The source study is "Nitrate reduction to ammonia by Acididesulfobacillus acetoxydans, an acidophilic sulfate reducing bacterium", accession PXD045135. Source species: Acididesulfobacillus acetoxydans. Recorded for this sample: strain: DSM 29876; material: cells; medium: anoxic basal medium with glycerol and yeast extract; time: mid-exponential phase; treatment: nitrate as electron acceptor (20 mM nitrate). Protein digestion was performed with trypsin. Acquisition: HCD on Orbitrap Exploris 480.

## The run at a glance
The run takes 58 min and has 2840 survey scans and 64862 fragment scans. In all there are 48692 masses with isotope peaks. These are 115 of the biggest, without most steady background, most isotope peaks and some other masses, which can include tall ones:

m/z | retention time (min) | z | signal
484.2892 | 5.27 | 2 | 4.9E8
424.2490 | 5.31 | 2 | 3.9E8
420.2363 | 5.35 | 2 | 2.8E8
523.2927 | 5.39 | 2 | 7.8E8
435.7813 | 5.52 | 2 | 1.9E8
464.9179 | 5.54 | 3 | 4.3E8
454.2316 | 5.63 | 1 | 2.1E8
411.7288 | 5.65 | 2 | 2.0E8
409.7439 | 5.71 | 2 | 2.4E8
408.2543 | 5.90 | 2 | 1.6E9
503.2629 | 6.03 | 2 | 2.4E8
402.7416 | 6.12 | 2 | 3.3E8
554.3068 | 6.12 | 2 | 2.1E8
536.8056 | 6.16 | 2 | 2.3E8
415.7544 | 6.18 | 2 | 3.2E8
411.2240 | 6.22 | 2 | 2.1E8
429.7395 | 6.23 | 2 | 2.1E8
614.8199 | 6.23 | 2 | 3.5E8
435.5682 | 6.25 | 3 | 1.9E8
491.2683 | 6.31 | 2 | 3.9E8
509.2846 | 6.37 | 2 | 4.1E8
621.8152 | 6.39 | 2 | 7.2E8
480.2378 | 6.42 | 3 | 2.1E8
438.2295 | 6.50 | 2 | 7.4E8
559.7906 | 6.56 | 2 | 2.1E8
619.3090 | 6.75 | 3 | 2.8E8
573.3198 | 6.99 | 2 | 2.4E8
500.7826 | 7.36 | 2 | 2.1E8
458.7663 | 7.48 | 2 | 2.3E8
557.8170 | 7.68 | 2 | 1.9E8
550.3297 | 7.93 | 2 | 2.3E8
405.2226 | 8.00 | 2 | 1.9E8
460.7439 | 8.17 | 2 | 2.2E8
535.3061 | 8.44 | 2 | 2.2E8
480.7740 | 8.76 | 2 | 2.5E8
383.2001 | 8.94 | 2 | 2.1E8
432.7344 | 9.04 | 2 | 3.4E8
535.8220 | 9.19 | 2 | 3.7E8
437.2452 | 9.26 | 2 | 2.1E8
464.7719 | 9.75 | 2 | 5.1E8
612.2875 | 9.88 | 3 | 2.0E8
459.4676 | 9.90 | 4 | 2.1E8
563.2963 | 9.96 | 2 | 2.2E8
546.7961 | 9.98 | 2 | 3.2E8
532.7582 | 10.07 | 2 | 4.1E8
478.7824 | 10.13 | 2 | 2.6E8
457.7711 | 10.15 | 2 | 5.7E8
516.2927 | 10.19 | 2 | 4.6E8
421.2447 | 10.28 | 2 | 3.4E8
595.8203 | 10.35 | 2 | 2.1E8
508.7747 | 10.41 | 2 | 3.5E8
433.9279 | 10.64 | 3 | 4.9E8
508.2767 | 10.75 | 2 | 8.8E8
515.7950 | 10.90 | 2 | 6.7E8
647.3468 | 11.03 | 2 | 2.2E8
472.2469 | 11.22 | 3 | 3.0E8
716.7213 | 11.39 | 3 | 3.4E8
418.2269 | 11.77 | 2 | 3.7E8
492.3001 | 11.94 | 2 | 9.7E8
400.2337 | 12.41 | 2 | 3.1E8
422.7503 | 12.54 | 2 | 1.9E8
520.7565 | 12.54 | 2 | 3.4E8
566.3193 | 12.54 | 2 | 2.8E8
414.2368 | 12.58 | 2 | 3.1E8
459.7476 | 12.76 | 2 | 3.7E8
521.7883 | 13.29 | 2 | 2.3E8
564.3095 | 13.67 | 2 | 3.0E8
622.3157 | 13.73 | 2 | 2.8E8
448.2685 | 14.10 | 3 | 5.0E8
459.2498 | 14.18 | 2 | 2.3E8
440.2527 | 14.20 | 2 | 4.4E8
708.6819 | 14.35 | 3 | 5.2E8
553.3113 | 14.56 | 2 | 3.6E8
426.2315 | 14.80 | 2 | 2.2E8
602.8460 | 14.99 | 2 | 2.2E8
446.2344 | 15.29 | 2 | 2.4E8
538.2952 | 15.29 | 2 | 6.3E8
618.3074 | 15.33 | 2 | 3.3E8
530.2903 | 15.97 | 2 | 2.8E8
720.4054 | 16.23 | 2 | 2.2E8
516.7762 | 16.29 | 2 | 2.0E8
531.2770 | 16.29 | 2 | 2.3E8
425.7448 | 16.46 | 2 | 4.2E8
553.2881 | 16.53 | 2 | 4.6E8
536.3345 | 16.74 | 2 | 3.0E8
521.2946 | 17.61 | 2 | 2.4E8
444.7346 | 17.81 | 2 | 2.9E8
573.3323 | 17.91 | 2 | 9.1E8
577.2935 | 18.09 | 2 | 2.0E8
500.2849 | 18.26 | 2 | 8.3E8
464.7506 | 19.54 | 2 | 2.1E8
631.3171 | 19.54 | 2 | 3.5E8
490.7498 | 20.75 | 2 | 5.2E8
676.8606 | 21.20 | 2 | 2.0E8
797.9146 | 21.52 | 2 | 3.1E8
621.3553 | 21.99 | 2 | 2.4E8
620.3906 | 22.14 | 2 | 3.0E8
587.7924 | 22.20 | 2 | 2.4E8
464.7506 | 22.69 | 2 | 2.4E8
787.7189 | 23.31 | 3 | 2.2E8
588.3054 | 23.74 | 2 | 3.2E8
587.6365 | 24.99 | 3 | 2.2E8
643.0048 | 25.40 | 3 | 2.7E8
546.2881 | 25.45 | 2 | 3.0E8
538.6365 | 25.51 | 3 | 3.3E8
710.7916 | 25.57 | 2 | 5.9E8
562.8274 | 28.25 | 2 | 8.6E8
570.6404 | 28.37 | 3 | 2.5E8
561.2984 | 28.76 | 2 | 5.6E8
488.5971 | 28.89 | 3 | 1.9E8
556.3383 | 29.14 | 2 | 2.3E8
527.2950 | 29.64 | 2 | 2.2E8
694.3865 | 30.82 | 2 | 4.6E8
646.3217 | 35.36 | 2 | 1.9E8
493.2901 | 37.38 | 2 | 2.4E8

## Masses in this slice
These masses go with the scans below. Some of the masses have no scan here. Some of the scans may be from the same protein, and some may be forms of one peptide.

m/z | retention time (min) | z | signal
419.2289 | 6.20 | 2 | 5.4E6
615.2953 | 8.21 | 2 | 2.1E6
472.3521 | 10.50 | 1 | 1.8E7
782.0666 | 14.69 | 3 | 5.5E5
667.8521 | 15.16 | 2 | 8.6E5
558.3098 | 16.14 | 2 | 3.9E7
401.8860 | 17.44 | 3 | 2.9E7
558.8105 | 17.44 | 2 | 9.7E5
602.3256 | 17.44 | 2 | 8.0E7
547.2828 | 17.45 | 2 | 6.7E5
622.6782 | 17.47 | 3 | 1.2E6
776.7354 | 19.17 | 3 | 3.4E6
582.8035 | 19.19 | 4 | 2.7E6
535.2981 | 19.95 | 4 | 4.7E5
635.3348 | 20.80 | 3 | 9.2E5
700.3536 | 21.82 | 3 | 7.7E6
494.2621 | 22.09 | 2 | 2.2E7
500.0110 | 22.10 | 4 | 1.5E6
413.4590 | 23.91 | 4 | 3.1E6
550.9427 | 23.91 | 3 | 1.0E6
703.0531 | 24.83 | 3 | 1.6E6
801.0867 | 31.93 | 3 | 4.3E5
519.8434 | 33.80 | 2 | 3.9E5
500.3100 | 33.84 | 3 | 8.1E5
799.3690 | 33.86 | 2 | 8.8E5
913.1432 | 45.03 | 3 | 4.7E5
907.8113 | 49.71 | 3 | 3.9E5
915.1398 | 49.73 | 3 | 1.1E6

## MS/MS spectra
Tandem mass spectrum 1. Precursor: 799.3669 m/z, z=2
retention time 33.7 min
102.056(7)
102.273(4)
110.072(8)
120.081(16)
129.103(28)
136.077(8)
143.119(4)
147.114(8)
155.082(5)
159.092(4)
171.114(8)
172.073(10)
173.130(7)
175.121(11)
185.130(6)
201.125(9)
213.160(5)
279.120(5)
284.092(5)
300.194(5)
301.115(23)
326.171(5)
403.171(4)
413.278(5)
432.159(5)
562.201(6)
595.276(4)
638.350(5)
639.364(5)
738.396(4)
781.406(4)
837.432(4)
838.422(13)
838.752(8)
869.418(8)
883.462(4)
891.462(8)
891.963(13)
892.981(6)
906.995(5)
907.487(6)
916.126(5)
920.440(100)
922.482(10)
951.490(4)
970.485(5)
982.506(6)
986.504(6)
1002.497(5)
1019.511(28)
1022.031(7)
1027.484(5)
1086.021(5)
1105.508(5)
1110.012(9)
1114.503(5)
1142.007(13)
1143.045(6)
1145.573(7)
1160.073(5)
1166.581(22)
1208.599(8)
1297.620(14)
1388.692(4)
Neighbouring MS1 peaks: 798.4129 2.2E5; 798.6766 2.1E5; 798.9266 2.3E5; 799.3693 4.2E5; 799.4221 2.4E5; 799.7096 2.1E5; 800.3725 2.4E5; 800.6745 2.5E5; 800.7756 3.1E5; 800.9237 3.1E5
Best hit: NGEMFVPEVMMSAR (confident)
From: Cobalamin (Vitamin B12)-binding domain protein (DEACI_1616, A0A8S0Y0S6)
Fragment annotation:
- 102.056: imm E
- 120.081: imm F
- 172.073: b2+
- 175.121: y1+
- 279.120: int. MF
- 284.092: b3-NH3+
- 301.115: b3+
- 432.159: b4+
- 562.201: b5-NH3+
- 595.276: y5+
- 920.440: y8+
- 1019.511: y9+
- 1166.581: y10+
- 1297.620: y11+

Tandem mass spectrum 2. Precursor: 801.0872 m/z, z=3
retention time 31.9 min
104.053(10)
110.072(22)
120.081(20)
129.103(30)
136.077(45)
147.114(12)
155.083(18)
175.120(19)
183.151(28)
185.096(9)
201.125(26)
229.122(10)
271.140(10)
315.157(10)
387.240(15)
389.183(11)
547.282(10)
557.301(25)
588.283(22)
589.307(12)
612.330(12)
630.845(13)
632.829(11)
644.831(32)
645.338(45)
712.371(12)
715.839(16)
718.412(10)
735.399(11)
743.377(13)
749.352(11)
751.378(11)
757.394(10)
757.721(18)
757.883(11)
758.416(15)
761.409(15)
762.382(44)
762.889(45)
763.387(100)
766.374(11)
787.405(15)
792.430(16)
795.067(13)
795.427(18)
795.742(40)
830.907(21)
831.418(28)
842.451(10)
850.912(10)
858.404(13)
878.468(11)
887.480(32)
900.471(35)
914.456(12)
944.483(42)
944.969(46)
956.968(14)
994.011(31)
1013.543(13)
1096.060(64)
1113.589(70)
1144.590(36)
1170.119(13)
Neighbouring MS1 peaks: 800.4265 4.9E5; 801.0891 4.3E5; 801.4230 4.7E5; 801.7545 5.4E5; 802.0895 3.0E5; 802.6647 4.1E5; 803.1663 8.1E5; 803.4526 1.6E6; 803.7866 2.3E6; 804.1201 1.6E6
Best hit: unknown

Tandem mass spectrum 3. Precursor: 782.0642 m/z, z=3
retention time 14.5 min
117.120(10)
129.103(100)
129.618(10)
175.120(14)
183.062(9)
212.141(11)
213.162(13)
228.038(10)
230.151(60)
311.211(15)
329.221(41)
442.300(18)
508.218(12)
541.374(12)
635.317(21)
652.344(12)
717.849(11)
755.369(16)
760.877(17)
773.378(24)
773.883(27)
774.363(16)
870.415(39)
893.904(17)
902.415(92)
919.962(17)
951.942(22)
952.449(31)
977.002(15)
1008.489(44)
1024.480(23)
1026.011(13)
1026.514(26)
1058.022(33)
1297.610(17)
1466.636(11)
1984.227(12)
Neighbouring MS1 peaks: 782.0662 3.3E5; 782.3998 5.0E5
Best hit: TKVIVPDSAHGTNPATAAM[Oxidation]AGYR (fairly confident)
From: Probable glycine dehydrogenase (decarboxylating) subunit 2 (gcvPB, A0A8S0X104)
Fragment annotation:
- 175.120: y1+
- 212.141: b2-H2O+
- 213.162: int. VI
- 230.151: b2+
- 311.211: b3-H2O+
- 329.221: b3+
- 442.300: b4+
- 508.218: int. PDSAH
- 541.374: b5+
- 652.344: b13-NH3++
- 870.415: y18-CH4SO++
- 893.904: y18-NH3++
- 902.415: y18++
- 951.942: y19++
- 952.449: y19++ iso1
- 1008.489: y20++
- 1024.480: y10+
- 1058.022: y21++

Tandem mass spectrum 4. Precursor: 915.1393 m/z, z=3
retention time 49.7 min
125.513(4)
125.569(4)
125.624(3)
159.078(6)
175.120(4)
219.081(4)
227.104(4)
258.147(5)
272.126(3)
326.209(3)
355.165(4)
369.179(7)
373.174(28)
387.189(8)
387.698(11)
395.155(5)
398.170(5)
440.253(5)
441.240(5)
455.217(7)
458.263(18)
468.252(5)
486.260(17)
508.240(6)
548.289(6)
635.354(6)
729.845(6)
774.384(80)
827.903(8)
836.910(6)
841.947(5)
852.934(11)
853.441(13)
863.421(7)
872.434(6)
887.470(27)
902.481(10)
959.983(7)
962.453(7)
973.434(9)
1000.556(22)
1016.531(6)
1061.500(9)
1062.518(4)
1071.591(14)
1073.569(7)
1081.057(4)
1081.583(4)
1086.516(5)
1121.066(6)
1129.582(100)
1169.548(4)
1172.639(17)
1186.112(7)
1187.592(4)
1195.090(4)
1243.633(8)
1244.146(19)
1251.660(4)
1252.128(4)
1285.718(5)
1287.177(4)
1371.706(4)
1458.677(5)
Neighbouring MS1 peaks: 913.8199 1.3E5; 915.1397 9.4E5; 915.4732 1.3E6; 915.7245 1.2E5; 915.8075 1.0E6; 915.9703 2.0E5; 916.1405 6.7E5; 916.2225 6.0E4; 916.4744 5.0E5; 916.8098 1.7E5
Best hit: TGVDLPELDVPGQDLTALLPEEMLR and a sodium ion in place of a proton (+21.982 Da), position not fixed by the fragments (fairly confident)
From: Probable glycine dehydrogenase (decarboxylating) subunit 2 (gcvPB, A0A8S0X104)
Fragment annotation:
- 159.078: b2+
- 175.120: y1+
- 227.104: int. PE
- 258.147: b3+
- 272.126: int. GVD
- 355.165: b4-H2O+
- 373.174: b4+
- 387.698: y6++
- 398.170: int. PGQD
- 455.217: int. DLPE
- 458.263: a5+
- 468.252: b5-H2O+
- 486.260: b5+
- 548.289: y4+
- 774.384: y6+
- 841.947: y15++
- 887.470: y7+
- 959.983: y17++
- 962.453: b9+
- 1000.556: y8+
- 1016.531: y18++
- 1061.500: b10+
- 1071.591: y9+
- 1081.057: y19++
- 1121.066: y20-NH3++
- 1129.582: y20++
- 1172.639: y10+
- 1186.112: y21++
- 1243.633: y22++
- 1285.718: y11+
- 1458.677: b14+

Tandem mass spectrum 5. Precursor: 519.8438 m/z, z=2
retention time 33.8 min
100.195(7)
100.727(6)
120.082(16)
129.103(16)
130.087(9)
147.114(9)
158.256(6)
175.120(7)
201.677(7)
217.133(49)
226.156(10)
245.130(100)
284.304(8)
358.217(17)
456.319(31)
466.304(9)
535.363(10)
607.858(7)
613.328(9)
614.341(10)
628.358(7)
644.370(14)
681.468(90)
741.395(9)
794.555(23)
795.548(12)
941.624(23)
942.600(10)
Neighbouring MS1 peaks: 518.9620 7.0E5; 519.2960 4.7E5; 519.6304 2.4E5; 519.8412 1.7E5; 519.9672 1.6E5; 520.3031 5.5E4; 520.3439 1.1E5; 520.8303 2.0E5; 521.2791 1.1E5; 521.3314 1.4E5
Best hit: PFLPKPLVK (confident)
From: Probable glycine dehydrogenase (decarboxylating) subunit 2 (gcvPB, A0A8S0X104)
Fragment annotation:
- 120.082: imm F
- 129.103: y1-H2O+
- 130.087: y1-NH3+
- 147.114: y1+
- 217.133: a2+
- 226.156: int. PK
- 245.130: b2+
- 358.217: b3+
- 456.319: y4+
- 535.363: int. PKPLV
- 681.468: y6+
- 794.555: y7+
- 941.624: y8+

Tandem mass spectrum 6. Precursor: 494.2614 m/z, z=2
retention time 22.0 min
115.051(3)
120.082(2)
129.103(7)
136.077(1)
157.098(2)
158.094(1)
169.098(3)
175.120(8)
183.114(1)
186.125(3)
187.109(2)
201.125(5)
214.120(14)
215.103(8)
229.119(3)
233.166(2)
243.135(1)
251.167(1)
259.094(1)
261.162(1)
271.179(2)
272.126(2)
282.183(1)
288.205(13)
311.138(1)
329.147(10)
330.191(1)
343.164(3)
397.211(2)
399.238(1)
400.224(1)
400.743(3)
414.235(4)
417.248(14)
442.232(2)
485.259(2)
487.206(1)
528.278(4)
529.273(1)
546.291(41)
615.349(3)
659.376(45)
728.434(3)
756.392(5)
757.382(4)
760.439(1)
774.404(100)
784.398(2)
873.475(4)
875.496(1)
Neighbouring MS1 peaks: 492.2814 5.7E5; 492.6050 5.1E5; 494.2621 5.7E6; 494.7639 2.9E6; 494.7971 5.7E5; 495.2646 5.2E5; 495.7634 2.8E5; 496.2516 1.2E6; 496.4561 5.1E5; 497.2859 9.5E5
Best hit: GGVDLEELR (confident)
From: Probable glycine dehydrogenase (decarboxylating) subunit 2 (gcvPB, A0A8S0X104)
Fragment annotation:
- 115.051: b2+
- 129.103: int. GV-CO
- 157.098: int. GV
- 158.094: y1-NH3+
- 175.120: y1+
- 186.125: a3+
- 187.109: int. VD-CO
- 201.125: int. DL-CO
- 214.120: b3+
- 215.103: int. VD
- 229.119: int. DL
- 243.135: int. LE
- 259.094: int. EE
- 271.179: y2-NH3+
- 272.126: int. GVD
- 288.205: y2+
- 311.138: b4-H2O+
- 329.147: b4+
- 330.191: y5++
- 399.238: y3-H2O+
- 400.224: y3-NH3+
- 414.235: a5+
- 417.248: y3+
- 442.232: b5+
- 485.259: p-H2O++
- 487.206: int. DLEE
- 528.278: y4-H2O+
- 546.291: y4+
- 659.376: y5+
- 756.392: y6-H2O+
- 757.382: y6-NH3+
- 774.404: y6+
- 873.475: y7+

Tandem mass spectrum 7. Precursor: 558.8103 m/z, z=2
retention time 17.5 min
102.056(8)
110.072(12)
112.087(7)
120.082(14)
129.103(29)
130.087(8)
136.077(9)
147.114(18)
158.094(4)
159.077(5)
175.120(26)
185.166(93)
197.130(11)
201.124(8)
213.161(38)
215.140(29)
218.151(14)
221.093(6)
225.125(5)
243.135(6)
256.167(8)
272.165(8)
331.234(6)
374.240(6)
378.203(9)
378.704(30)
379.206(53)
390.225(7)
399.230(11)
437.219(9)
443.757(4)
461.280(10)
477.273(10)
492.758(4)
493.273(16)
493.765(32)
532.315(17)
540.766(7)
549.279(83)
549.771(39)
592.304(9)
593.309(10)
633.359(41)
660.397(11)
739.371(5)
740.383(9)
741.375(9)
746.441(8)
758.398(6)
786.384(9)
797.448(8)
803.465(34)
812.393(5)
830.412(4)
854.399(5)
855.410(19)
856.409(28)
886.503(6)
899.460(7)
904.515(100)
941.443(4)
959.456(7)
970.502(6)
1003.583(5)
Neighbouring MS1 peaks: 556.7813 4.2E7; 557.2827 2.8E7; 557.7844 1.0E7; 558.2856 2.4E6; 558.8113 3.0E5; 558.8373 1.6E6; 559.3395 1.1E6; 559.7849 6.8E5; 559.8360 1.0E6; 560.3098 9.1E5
Best hit: YGVHTLDLAK (fairly confident)
From: Probable glycine dehydrogenase (decarboxylating) subunit 2 (gcvPB, A0A8S0X104)
Fragment annotation:
- 110.072: imm H
- 129.103: y1-H2O+
- 130.087: y1-NH3+
- 136.077: imm Y
- 147.114: y1+
- 201.124: y2-NH3+
- 218.151: y2+
- 221.093: b2+
- 331.234: y3+
- 390.225: y7-H2O++
- 399.230: y7++
- 477.273: y9++
- 660.397: y6+
- 786.384: b7+
- 797.448: y7+
- 899.460: b8+
- 970.502: b9+

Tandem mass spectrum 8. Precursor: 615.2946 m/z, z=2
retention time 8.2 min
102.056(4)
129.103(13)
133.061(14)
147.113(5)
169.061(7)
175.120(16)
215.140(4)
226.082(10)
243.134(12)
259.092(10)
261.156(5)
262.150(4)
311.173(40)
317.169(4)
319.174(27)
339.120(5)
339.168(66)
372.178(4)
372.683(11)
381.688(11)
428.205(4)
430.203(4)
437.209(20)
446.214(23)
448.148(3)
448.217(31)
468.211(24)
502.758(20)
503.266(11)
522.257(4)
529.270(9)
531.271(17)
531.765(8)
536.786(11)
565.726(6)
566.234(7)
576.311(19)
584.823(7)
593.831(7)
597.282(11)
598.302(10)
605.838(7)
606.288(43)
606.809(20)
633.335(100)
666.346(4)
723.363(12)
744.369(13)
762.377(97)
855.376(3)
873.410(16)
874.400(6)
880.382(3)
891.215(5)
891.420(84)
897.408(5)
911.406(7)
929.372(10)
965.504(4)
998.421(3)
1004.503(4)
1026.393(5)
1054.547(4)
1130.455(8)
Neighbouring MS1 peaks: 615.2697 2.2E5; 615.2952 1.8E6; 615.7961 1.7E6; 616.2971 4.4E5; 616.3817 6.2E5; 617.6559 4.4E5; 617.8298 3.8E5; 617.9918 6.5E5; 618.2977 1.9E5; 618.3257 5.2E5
Best hit: AN[Ammonia-loss]GLEEGKEGSR (leaning)
From: Cytidylate kinase (cmk, A0A8S0WPN0), if the peptide is right
Fragment annotation:
- 102.056: imm E
- 169.061: b2+
- 175.120: y1+
- 215.140: int. LE-CO
- 226.082: b3+
- 243.134: int. LE
- 259.092: int. EE
- 262.150: y2+
- 311.173: a4+
- 317.169: y6++
- 319.174: y3+
- 339.168: b4+
- 372.178: int. LEE
- 372.683: y7-H2O++
- 381.688: y7++
- 430.203: y4-H2O+
- 437.209: y8-H2O++
- 446.214: y8++
- 448.217: y4+
- 468.211: b5+
- 502.758: y9++
- 522.257: y10-H2O++
- 531.271: y10++
- 576.311: y5+
- 606.288: p-H2O++
- 633.335: y6+
- 744.369: y7-H2O+
- 762.377: y7+
- 873.410: y8-H2O+
- 874.400: y8-NH3+
- 891.420: y8+
- 911.406: b9+
- 1004.503: y9+

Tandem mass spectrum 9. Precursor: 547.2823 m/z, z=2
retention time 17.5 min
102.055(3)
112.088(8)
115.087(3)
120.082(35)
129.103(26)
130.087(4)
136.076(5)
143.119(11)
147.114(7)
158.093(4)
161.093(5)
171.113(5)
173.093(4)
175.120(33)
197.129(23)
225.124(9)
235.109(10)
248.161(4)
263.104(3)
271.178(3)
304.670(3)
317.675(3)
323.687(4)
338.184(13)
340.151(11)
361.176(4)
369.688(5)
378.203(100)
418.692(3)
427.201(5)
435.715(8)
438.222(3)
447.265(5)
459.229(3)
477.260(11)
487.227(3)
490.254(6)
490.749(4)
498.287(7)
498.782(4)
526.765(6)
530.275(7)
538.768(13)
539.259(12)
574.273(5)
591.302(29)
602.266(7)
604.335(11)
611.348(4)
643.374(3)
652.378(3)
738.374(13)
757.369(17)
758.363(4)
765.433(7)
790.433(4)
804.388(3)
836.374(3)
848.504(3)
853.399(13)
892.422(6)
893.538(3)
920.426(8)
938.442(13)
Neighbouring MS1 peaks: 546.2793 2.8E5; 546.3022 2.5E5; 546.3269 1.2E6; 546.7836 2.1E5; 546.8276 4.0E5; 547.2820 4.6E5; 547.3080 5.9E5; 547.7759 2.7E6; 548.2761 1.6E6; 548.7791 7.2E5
Best hit: unidentified

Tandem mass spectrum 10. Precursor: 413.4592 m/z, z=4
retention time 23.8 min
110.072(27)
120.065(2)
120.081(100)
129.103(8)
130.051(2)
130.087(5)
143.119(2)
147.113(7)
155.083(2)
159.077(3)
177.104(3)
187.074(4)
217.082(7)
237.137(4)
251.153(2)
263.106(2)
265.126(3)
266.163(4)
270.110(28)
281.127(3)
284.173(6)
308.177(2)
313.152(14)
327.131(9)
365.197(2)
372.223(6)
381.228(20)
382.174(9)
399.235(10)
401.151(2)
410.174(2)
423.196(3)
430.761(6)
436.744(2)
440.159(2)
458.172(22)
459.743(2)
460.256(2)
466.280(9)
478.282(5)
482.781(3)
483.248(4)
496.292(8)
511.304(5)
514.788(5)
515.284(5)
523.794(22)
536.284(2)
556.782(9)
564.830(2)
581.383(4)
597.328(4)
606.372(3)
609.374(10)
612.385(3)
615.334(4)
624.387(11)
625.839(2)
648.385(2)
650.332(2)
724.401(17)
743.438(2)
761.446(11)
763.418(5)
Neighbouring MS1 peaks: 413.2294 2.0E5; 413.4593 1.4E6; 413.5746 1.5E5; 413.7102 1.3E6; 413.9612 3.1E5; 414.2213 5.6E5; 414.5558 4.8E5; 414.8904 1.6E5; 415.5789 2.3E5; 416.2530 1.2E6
Best hit: PGDMGFDAVHLNLHK (confident)
From: Probable glycine dehydrogenase (decarboxylating) subunit 2 (gcvPB, A0A8S0X104)
Fragment annotation:
- 110.072: imm H
- 120.081: imm F
- 129.103: y1-H2O+
- 130.087: y1-NH3+
- 147.113: y1+
- 155.083: b2+
- 159.077: int. DA-CO
- 187.074: int. DA
- 237.137: int. VH
- 251.153: int. HL
- 263.106: int. FD
- 266.163: y2-H2O+
- 270.110: b3+
- 284.173: y2+
- 365.197: int. HLN
- 381.228: y6++
- 401.151: b4+
- 430.761: y7++
- 440.159: b5-H2O+
- 458.172: b5+
- 466.280: y8++
- 478.282: int. HLNL
- 511.304: y4+
- 514.788: y9-H2O++
- 515.284: y9-NH3++
- 523.794: y9++
- 597.328: y10++
- 624.387: y5+
- 625.839: y11++
- 761.446: y6+

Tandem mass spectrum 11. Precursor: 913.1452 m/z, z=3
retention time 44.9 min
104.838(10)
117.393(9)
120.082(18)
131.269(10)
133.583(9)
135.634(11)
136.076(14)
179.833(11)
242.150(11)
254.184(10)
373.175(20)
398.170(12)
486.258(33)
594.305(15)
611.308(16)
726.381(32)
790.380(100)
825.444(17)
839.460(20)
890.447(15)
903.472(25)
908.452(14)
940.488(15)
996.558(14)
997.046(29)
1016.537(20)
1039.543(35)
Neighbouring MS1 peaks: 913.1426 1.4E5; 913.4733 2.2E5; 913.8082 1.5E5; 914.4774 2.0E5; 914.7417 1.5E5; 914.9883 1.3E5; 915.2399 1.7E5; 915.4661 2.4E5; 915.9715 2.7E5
Best hit: TGVDLPELDVPGQDLTALLPEEM[Oxidation]LR (fairly confident)
From: Probable glycine dehydrogenase (decarboxylating) subunit 2 (gcvPB, A0A8S0X104)
Fragment annotation:
- 373.175: b4+
- 398.170: int. PGQD
- 486.258: b5+
- 726.381: y6-CH4SO+
- 790.380: y6+
- 825.444: b8+
- 903.472: y7+
- 940.488: b9+
- 1016.537: y8+
- 1039.543: b10+

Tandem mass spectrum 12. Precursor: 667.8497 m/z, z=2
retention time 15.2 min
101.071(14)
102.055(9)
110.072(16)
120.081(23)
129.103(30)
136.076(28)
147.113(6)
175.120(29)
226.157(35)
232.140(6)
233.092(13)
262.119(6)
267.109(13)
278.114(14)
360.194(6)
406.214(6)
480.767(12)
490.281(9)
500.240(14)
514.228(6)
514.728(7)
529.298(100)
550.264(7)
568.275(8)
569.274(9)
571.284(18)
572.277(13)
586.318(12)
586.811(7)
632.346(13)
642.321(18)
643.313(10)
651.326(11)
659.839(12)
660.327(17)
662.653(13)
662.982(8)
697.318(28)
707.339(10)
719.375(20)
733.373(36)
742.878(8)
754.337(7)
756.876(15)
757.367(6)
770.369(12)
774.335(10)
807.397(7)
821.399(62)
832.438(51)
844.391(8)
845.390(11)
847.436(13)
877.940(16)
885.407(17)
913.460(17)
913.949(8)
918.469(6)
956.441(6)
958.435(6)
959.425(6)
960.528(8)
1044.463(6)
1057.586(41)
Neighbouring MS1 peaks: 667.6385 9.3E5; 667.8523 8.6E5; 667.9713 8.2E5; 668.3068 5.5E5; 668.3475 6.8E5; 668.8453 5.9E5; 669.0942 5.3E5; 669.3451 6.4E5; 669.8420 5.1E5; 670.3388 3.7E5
Best hit: YNPKVNEMLAR (confident)
From: Probable glycine dehydrogenase (decarboxylating) subunit 2 (gcvPB, A0A8S0X104)
Fragment annotation:
- 102.055: imm E
- 136.076: imm Y
- 175.120: y1+
- 278.114: b2+
- 480.767: y8++
- 490.281: y4+
- 529.298: y9++
- 572.277: b10-NH3++
- 586.318: y10++
- 733.373: y6+
- 832.438: y7+
- 958.435: b8-H2O+
- 959.425: b8-NH3+
- 960.528: y8+
- 1057.586: y9+
Likely interfering peptide: HETSLEFNSADQAAGMHR, charge 3, m/z 667.64; its peaks: b2+ 267.109, y4+ 500.240, b5+ 568.275, y6+ 642.321, b6+ 697.318, b7+ 844.391, y8+ 885.407, y9+ 956.441

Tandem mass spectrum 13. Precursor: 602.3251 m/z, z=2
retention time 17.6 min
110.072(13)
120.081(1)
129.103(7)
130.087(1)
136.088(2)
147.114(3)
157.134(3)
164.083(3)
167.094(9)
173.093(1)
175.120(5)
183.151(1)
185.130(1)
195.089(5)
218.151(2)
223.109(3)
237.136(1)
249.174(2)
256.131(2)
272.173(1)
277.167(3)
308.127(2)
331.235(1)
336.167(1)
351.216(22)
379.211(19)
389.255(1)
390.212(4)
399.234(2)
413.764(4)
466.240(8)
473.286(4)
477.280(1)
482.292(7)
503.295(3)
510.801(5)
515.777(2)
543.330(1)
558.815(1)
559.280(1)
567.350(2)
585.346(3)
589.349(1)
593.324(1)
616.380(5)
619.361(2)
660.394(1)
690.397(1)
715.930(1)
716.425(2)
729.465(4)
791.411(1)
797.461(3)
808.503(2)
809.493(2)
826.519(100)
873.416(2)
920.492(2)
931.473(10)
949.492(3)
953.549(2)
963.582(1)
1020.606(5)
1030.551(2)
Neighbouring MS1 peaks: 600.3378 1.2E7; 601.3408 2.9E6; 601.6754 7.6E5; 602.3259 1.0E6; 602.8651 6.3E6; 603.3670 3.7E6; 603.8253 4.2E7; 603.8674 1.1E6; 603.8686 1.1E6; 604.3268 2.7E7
Compared with scan 7, this peptide measures about 87.03 Da heavier. The two peak together, so the shorter may have broken off the longer in the ion source. Shared peaks include that scan's y1+, y2+, y3+, y6+, y7+, y7++ and y9++. Moved by the same mass: that scan's b2+ to 308.127 (b3+ here), b7+ to 873.416 (b8+ here).
Best hit: SYGVHTLDLAK (fairly confident)
From: Probable glycine dehydrogenase (decarboxylating) subunit 2 (gcvPB, A0A8S0X104)
Fragment annotation:
- 110.072: imm H
- 129.103: y1-H2O+
- 130.087: y1-NH3+
- 147.114: y1+
- 218.151: y2+
- 223.109: a2+
- 308.127: b3+
- 331.235: y3+
- 399.234: y7++
- 477.280: y9++
- 558.815: y10++
- 593.324: p-H2O++
- 660.394: y6+
- 797.461: y7+
- 873.416: b8+
- 953.549: y9+

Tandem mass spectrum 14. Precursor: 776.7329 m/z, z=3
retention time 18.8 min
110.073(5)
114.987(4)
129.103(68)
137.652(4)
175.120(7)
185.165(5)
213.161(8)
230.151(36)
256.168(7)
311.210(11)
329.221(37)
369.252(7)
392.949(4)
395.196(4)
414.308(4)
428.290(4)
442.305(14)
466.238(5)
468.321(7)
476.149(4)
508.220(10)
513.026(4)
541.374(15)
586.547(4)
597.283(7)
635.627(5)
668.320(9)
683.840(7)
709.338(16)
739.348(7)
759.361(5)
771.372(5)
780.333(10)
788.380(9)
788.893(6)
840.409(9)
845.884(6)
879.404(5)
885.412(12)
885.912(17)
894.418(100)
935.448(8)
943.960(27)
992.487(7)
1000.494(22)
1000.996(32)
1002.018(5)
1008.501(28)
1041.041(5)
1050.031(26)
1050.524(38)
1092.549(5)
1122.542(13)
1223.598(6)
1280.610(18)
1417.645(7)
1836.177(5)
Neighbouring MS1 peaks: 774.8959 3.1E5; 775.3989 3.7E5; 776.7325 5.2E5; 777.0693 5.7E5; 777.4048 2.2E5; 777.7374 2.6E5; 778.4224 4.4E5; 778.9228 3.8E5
Compared with scan 3, the neutral mass is about 15.99 Da lighter. The peaks in common include scan 3's b2+, b3+, b4+, b5+ and y1+. Shifted by that mass, divided by the ion's charge: scan 3's y10+ to 1008.501, y18++ to 894.418, y19++ to 943.960, y20++ to 1000.494, y21++ to 1050.031.
Best hit: TKVIVPDSAHGTNPATAAMAGYR (confident)
From: Probable glycine dehydrogenase (decarboxylating) subunit 2 (gcvPB, A0A8S0X104)
Fragment annotation:
- 110.073: imm H
- 175.120: y1+
- 185.165: int. VI-CO
- 213.161: int. VI
- 230.151: b2+
- 311.210: b3-H2O+
- 329.221: b3+
- 414.308: a4+
- 442.305: b4+
- 466.238: y4+
- 508.220: int. PDSAH
- 541.374: b5+
- 597.283: y5+
- 668.320: y6+
- 709.338: y14++
- 739.348: y7+
- 788.380: y16++
- 840.409: y8+
- 845.884: y17++
- 885.412: y18-H2O++
- 885.912: y18-NH3++
- 894.418: y18++
- 935.448: y19-NH3++
- 943.960: y19++
- 1000.494: y20++
- 1000.996: y20++ iso1
- 1008.501: y10+
- 1041.041: y21-H2O++
- 1050.031: y21++
- 1050.524: y21++ iso1
- 1122.542: y11+
- 1223.598: y12+
- 1280.610: y13+
- 1417.645: y14+

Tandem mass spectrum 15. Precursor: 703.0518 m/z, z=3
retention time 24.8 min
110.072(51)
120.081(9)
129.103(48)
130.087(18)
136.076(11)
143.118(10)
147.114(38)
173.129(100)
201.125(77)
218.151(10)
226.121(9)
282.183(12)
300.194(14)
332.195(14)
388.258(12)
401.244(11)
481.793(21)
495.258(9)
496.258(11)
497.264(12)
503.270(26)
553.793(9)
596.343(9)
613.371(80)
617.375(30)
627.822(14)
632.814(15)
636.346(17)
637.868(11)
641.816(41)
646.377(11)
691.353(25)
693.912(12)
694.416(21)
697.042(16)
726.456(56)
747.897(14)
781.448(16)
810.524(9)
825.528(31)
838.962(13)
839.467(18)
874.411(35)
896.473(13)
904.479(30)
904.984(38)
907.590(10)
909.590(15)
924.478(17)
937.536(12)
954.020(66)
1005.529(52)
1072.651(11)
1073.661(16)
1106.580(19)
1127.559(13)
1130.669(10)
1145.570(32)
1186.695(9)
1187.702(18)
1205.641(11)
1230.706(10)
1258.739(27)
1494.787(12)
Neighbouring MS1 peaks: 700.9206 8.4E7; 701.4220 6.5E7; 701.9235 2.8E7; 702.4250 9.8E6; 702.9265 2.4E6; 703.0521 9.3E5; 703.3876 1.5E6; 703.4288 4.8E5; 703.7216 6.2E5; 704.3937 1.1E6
Best hit: SIVMDGRDIGTHVLPQAGLK (confident)
From: Cytidylate kinase (cmk, A0A8S0WPN0)
Fragment annotation:
- 110.072: imm H
- 129.103: y1-H2O+
- 130.087: y1-NH3+
- 147.114: y1+
- 173.129: a2+
- 201.125: b2+
- 226.121: int. PQ
- 282.183: b3-H2O+
- 300.194: b3+
- 388.258: y4+
- 481.793: y9++
- 596.343: y6-NH3+
- 613.371: y6+
- 617.375: y12++
- 632.814: b12-H2O++
- 636.346: y18+++
- 641.816: b12++
- 691.353: b13++
- 726.456: y7+
- 747.897: b14++
- 781.448: y15++
- 825.528: y8+
- 838.962: y16++
- 839.467: y16++ iso1
- 874.411: b8+
- 904.479: y17++
- 904.984: y17++ iso1
- 924.478: b18++
- 954.020: y18++
- 1127.559: b11-H2O+
- 1145.570: b11+
- 1494.787: b14+
Likely interfering peptide: VTVTPEVELGAYK, charge 2, m/z 703.39; its peaks: b4+ 401.244, y9+ 1005.529, y10+ 1106.580, y11+ 1205.641

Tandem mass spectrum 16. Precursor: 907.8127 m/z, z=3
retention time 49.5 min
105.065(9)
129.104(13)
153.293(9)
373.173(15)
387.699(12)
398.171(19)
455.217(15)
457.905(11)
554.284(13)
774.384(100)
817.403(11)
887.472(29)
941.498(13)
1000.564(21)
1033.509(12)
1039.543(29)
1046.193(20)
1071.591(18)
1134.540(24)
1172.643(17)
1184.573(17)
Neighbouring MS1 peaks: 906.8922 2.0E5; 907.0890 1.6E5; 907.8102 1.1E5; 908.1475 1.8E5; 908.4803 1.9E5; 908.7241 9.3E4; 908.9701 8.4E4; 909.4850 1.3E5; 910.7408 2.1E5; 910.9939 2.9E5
Against scan 11, the neutral mass is about 16.00 Da lighter. Recurring here: that scan's b4+ and b10+. Shifted by that mass: that scan's y6+ to 774.384, y7+ to 887.472.
Best hit: TGVDLPELDVPGQDLTALLPEEMLR (fairly confident)
From: Probable glycine dehydrogenase (decarboxylating) subunit 2 (gcvPB, A0A8S0X104)
Fragment annotation:
- 373.173: b4+
- 387.699: y6++
- 398.171: int. PGQD
- 455.217: int. DLPE
- 554.284: int. PELDV
- 774.384: y6+
- 887.472: y7+
- 1000.564: y8+
- 1039.543: b10+
- 1071.591: y9+
- 1172.643: y10+

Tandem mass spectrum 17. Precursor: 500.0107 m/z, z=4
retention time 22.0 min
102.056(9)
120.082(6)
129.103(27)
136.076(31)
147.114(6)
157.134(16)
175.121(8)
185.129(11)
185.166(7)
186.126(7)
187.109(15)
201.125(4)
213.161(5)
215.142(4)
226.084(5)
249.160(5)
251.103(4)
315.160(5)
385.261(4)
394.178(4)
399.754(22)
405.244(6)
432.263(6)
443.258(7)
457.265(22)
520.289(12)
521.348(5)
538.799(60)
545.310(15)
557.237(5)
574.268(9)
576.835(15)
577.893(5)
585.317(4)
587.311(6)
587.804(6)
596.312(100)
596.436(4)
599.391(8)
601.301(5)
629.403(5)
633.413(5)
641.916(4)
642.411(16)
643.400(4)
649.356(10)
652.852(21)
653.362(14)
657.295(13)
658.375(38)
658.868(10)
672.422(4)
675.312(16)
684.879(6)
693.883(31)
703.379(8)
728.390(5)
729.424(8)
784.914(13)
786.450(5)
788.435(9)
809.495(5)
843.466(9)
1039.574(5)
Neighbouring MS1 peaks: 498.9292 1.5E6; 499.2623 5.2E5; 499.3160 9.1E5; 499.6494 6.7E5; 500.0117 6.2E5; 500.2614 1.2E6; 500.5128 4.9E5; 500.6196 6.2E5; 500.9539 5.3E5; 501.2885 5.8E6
Best hit: ENGKYTLDYDRPLSIGR (confident)
From: Probable glycine dehydrogenase (decarboxylating) subunit 2 (gcvPB, A0A8S0X104)
Fragment annotation:
- 102.056: a1+
- 136.076: imm Y
- 175.121: y1+
- 186.126: int. GK
- 201.125: int. LS
- 215.142: int. TL
- 226.084: b2-H2O+
- 399.754: y7++
- 432.263: y4+
- 457.265: y8++
- 538.799: y9++
- 574.268: b5-H2O+
- 585.317: y15+++
- 587.311: y10-H2O++
- 587.804: y10-NH3++
- 596.312: y10++
- 652.852: y11++
- 675.312: b6-H2O+
- 703.379: y12++
- 784.914: y13++

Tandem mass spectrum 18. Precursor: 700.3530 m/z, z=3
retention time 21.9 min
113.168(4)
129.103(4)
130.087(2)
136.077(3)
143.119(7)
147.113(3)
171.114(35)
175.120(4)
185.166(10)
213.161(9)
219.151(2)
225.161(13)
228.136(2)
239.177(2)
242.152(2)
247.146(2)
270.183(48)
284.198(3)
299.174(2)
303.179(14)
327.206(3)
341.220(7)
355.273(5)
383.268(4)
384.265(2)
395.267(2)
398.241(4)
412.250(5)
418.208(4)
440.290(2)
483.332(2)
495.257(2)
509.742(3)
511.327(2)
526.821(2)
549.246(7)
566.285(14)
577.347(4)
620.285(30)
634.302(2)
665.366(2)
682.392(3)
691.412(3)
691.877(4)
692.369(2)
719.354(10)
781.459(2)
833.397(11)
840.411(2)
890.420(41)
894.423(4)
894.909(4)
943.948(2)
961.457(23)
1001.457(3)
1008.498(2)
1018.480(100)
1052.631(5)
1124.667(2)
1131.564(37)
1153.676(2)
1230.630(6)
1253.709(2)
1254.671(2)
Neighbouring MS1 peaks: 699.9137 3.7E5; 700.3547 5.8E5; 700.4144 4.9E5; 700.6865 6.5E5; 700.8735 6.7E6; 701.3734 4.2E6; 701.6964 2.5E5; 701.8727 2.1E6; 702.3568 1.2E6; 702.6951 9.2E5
Compared with scan 14, this peptide measures about 229.14 Da lighter. The peaks in common include scan 14's y1+, y8+, y10+, y18++ and y19++. Moved by the same mass: that scan's b4+ to 213.161 (b2+ here).
Best hit: VIVPDSAHGTNPATAAMAGYR (fairly confident)
From: Probable glycine dehydrogenase (decarboxylating) subunit 2 (gcvPB, A0A8S0X104)
Fragment annotation:
- 136.077: imm Y
- 175.120: y1+
- 185.166: a2+
- 213.161: b2+
- 840.411: y8+
- 894.423: y18++
- 943.948: y19++
- 1008.498: y10+
Likely interfering peptide: VAVLGAGNVAMDGAR, charge 2, m/z 700.87; its peaks: b2+ 171.114, b3+ 270.183, y3+ 303.179, b4+ 383.268, y4+ 418.208, b5+ 440.290, b6+ 511.327, y5+ 549.246, y6+ 620.285, b8+ 682.392, y7+ 719.354, b9+ 781.459, y8+ 833.397, y9+ 890.420, y10+ 961.457, y11+ 1018.480, y12+ 1131.564, y13+ 1230.630

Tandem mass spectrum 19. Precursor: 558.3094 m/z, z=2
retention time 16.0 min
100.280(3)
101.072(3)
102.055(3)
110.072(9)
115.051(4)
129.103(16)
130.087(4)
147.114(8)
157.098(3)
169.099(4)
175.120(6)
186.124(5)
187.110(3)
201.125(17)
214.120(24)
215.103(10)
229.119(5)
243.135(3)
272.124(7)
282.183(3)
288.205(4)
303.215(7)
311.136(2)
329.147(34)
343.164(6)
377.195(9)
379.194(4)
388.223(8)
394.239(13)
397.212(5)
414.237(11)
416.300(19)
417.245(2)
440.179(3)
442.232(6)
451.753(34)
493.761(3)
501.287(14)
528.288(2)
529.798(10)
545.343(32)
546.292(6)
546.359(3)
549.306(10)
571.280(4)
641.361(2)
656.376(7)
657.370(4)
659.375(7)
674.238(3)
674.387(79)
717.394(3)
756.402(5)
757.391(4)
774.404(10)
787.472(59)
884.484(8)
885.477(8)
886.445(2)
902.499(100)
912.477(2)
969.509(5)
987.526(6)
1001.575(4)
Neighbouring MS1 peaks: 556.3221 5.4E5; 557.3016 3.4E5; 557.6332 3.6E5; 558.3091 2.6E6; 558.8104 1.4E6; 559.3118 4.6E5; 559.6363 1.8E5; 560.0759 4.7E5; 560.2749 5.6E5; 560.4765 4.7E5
Against scan 6, this peptide measures about 128.10 Da heavier. Recurring here: that scan's b2+, b3+, b4+ and b5+. Moved by the same mass: that scan's y1+ to 303.215 (y2+ here), y2+ to 416.300 (y3+ here), y3+ to 545.343 (y4+ here), y4+ to 674.387 (y5+ here), y5+ to 787.472 (y6+ here).
Best hit: GGVDLEELRK (confident)
From: Probable glycine dehydrogenase (decarboxylating) subunit 2 (gcvPB, A0A8S0X104)
Fragment annotation:
- 102.055: imm E
- 115.051: b2+
- 129.103: y1-H2O+
- 130.087: y1-NH3+
- 147.114: y1+
- 157.098: int. GV
- 186.124: a3+
- 187.110: int. VD-CO
- 201.125: int. DL-CO
- 214.120: b3+
- 215.103: int. VD
- 229.119: int. DL
- 243.135: int. LE
- 272.124: int. GVD
- 303.215: y2+
- 311.136: b4-H2O+
- 329.147: b4+
- 394.239: y6++
- 414.237: a5+
- 416.300: y3+
- 442.232: b5+
- 451.753: y7++
- 501.287: y8++
- 529.798: y9++
- 545.343: y4+
- 549.306: p-H2O++
- 571.280: b6+
- 656.376: y5-H2O+
- 674.387: y5+
- 787.472: y6+
- 884.484: y7-H2O+
- 885.477: y7-NH3+
- 902.499: y7+
- 969.509: b9+
- 1001.575: y8+

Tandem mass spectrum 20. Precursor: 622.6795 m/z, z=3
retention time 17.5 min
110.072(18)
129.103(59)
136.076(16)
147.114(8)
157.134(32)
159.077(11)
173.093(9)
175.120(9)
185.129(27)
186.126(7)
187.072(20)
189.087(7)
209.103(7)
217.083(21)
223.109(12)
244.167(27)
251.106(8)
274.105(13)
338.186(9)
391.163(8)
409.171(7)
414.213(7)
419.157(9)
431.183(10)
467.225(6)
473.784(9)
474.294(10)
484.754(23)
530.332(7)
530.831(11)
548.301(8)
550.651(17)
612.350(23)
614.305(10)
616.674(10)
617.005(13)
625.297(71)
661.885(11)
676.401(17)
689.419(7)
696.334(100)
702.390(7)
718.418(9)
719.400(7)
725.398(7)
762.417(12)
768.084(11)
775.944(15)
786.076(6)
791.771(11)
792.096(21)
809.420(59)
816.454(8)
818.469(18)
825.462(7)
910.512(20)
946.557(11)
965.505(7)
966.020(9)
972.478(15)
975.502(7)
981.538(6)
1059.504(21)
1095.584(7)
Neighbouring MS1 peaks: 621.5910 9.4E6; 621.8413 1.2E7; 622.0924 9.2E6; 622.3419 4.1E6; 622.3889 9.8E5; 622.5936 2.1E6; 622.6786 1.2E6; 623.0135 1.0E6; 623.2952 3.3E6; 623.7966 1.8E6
Best hit: TDVDLVKNAPHTTLVSR (confident)
From: Probable glycine dehydrogenase (decarboxylating) subunit 2 (gcvPB, A0A8S0X104)
Fragment annotation:
- 110.072: imm H
- 175.120: y1+
- 189.087: a2+
- 217.083: b2+
- 431.183: b4+
- 548.301: y10++
- 550.651: y15+++
- 612.350: y11++
- 616.674: p-H2O+++
- 617.005: p-NH3+++
- 661.885: y12++
- 676.401: y6+
- 718.418: y13++
- 775.944: y14++
- 816.454: y15-H2O++
- 825.462: y15++
- 910.512: y8+
- 981.538: y9+
- 1095.584: y10+
Likely interfering peptide: GESYLAGTEYR, charge 2, m/z 623.29; its peaks: b2+ 187.072, b3+ 274.105, y2+ 338.186, y3+ 467.225, y5+ 625.297, y6+ 696.334, y7+ 809.420, y8+ 972.478

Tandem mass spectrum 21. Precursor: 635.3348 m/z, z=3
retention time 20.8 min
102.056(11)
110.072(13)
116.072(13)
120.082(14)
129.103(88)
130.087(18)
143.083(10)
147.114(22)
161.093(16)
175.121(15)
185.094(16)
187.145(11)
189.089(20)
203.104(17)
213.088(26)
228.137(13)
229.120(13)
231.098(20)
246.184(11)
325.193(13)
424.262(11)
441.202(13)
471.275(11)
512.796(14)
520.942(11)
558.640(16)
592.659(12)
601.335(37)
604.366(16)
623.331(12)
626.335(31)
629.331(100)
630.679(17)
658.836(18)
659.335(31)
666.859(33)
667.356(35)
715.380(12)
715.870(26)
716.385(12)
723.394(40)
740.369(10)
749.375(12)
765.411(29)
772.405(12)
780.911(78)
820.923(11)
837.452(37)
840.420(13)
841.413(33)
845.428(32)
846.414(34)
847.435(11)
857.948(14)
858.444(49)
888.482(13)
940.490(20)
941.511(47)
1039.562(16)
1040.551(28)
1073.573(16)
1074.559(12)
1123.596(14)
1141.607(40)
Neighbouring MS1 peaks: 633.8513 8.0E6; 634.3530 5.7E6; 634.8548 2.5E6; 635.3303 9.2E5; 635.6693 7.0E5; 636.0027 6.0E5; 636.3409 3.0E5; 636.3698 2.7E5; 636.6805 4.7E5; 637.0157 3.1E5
Best hit: ETIDLMKEEGLRDQVK (confident)
From: Cobalamin (Vitamin B12)-binding domain protein (DEACI_1616, A0A8S0Y0S6)
Fragment annotation:
- 102.056: a1+
- 129.103: y1-H2O+
- 130.087: y1-NH3+
- 147.114: y1+
- 203.104: a2+
- 213.088: b2-H2O+
- 231.098: b2+
- 246.184: y2+
- 441.202: b4-H2O+
- 520.942: y13+++
- 558.640: y14+++
- 601.335: y10++
- 629.331: p-H2O+++
- 666.859: y11++
- 667.356: y11++ iso1
- 723.394: y12++
- 772.405: y13-NH3++
- 780.911: y13++
- 837.452: y14++
- 1073.573: y9+

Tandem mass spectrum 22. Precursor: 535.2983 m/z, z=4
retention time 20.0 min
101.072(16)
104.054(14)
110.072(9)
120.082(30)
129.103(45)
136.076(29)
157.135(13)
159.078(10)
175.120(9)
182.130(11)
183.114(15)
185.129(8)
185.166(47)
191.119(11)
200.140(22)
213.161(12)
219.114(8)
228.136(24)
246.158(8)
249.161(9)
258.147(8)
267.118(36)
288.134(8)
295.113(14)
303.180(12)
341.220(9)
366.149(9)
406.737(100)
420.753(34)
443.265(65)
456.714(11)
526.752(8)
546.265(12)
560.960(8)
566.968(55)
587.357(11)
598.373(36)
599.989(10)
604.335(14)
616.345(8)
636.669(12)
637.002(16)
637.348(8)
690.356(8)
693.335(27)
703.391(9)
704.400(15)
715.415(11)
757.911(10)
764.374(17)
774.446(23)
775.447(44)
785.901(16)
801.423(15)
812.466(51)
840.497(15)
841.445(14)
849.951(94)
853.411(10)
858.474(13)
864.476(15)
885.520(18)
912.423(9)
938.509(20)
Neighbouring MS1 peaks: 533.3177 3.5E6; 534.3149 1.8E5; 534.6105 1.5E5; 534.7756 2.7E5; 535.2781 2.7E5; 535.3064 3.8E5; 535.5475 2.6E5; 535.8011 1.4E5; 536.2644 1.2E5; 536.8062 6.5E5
Best hit: IVQVPSNERGGVDLEELRK (fairly confident)
From: Probable glycine dehydrogenase (decarboxylating) subunit 2 (gcvPB, A0A8S0X104)
Fragment annotation:
- 101.072: imm Q
- 129.103: y1-H2O+
- 185.166: a2+
- 200.140: y3-NH3++
- 213.161: b2+
- 341.220: b3+
- 566.968: y15+++
- 599.989: y16+++
- 757.911: y13++
- 801.423: y14++
- 841.445: y15-NH3++
- 849.951: y15++
Likely interfering peptide: SGIPQADIIR, charge 2, m/z 535.31; its peaks: y1+ 175.120, b3+ 258.147, y5+ 587.357, y6+ 715.415, y7+ 812.466

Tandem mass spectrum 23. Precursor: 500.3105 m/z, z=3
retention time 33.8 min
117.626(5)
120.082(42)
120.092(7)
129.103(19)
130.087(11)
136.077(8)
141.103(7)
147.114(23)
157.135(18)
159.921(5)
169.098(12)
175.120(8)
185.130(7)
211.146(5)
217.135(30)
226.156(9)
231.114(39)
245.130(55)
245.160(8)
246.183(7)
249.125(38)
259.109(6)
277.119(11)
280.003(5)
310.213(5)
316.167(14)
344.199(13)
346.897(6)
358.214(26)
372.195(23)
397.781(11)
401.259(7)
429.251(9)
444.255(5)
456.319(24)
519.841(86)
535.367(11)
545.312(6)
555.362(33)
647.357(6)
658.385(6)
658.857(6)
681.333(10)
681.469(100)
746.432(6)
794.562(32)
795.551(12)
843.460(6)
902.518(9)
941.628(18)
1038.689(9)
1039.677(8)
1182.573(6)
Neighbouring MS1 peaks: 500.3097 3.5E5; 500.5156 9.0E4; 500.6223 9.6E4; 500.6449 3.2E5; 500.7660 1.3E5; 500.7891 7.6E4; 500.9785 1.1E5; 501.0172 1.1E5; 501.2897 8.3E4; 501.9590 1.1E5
Compared with scan 5, this peptide measures about 460.24 Da heavier. Recurring here: that scan's y1+, y4+, y6+, y7+ and y8+.
Best hit: EFLAPFLPKPLVK (confident)
From: Probable glycine dehydrogenase (decarboxylating) subunit 2 (gcvPB, A0A8S0X104)
Fragment annotation:
- 120.082: imm F
- 129.103: y1-H2O+
- 130.087: y1-NH3+
- 141.103: int. AP-CO
- 147.114: y1+
- 157.135: int. LA-CO
- 169.098: int. AP
- 185.130: int. LA
- 211.146: int. LP
- 217.135: int. PF-CO
- 226.156: int. PK
- 245.130: int. PF
- 246.183: y2+
- 249.125: a2+
- 259.109: b2-H2O+
- 277.119: b2+
- 310.213: int. PLV
- 316.167: int. APF
- 358.214: int. PFL
- 372.195: b3-H2O+
- 397.781: y7++
- 429.251: int. FLAP
- 456.319: y4+
- 519.841: y9++
- 535.367: int. PKPLV
- 555.362: y10++
- 681.469: y6+
- 794.562: y7+
- 941.628: y8+
- 1038.689: y9+

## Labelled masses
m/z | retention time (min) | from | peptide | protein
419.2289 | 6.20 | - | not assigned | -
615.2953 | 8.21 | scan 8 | AN[Ammonia-loss]GLEEGKEGSR (uncertain) | cmk, if the peptide is right
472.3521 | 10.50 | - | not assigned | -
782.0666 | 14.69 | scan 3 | TKVIVPDSAHGTNPATAAM[Oxidation]AGYR | gcvPB
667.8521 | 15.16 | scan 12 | YNPKVNEMLAR | gcvPB
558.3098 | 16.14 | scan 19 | GGVDLEELRK | gcvPB
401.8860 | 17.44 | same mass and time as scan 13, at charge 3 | SYGVHTLDLAK | gcvPB
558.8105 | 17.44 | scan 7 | YGVHTLDLAK | gcvPB
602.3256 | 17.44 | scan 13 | SYGVHTLDLAK | gcvPB
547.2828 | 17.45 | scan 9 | not assigned | -
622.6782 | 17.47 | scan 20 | TDVDLVKNAPHTTLVSR | gcvPB
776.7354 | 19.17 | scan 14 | TKVIVPDSAHGTNPATAAMAGYR | gcvPB
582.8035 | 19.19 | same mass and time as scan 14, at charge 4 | TKVIVPDSAHGTNPATAAMAGYR | gcvPB
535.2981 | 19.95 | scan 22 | IVQVPSNERGGVDLEELRK | gcvPB
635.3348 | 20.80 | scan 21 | ETIDLMKEEGLRDQVK | Cobalamin (Vitamin B12)-binding domain protein (A0A8S0Y0S6)
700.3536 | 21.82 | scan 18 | VIVPDSAHGTNPATAAMAGYR | gcvPB
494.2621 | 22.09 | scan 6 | GGVDLEELR | gcvPB
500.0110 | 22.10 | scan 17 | ENGKYTLDYDRPLSIGR | gcvPB
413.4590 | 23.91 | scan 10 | PGDMGFDAVHLNLHK | gcvPB
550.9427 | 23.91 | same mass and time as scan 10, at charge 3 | PGDMGFDAVHLNLHK | gcvPB
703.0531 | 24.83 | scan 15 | SIVMDGRDIGTHVLPQAGLK | cmk
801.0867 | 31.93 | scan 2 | not assigned | -
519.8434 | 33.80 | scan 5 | PFLPKPLVK | gcvPB
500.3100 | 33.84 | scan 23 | EFLAPFLPKPLVK | gcvPB
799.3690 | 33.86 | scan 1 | NGEMFVPEVMMSAR | Cobalamin (Vitamin B12)-binding domain protein (A0A8S0Y0S6)
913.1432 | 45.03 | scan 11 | TGVDLPELDVPGQDLTALLPEEM[Oxidation]LR | gcvPB
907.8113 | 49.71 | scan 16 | TGVDLPELDVPGQDLTALLPEEMLR | gcvPB
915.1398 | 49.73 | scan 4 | TGVDLPELDVPGQDLTALLPEEMLR and a sodium ion in place of a proton (+21.982 Da), position not fixed by the fragments | gcvPB

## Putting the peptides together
- Scans 1 and 21: 2 peptides of Cobalamin (Vitamin B12)-binding domain protein (DEACI_1616, A0A8S0Y0S6). These scans cover residues 54-67 and 158-173 of its 210 residues.
- Scans 3, 4, 5, 6, 7, 10, 11, 12, 13, 14, 16, 17, 18, 19, 20, 22 and 23: 14 peptides of Probable glycine dehydrogenase (decarboxylating) subunit 2 (gcvPB, A0A8S0X104). These scans cover residues 17-41, 83-93, 163-204, 258-272, 292-304, 307-323, 392-402 and 453-469 of its 487 residues.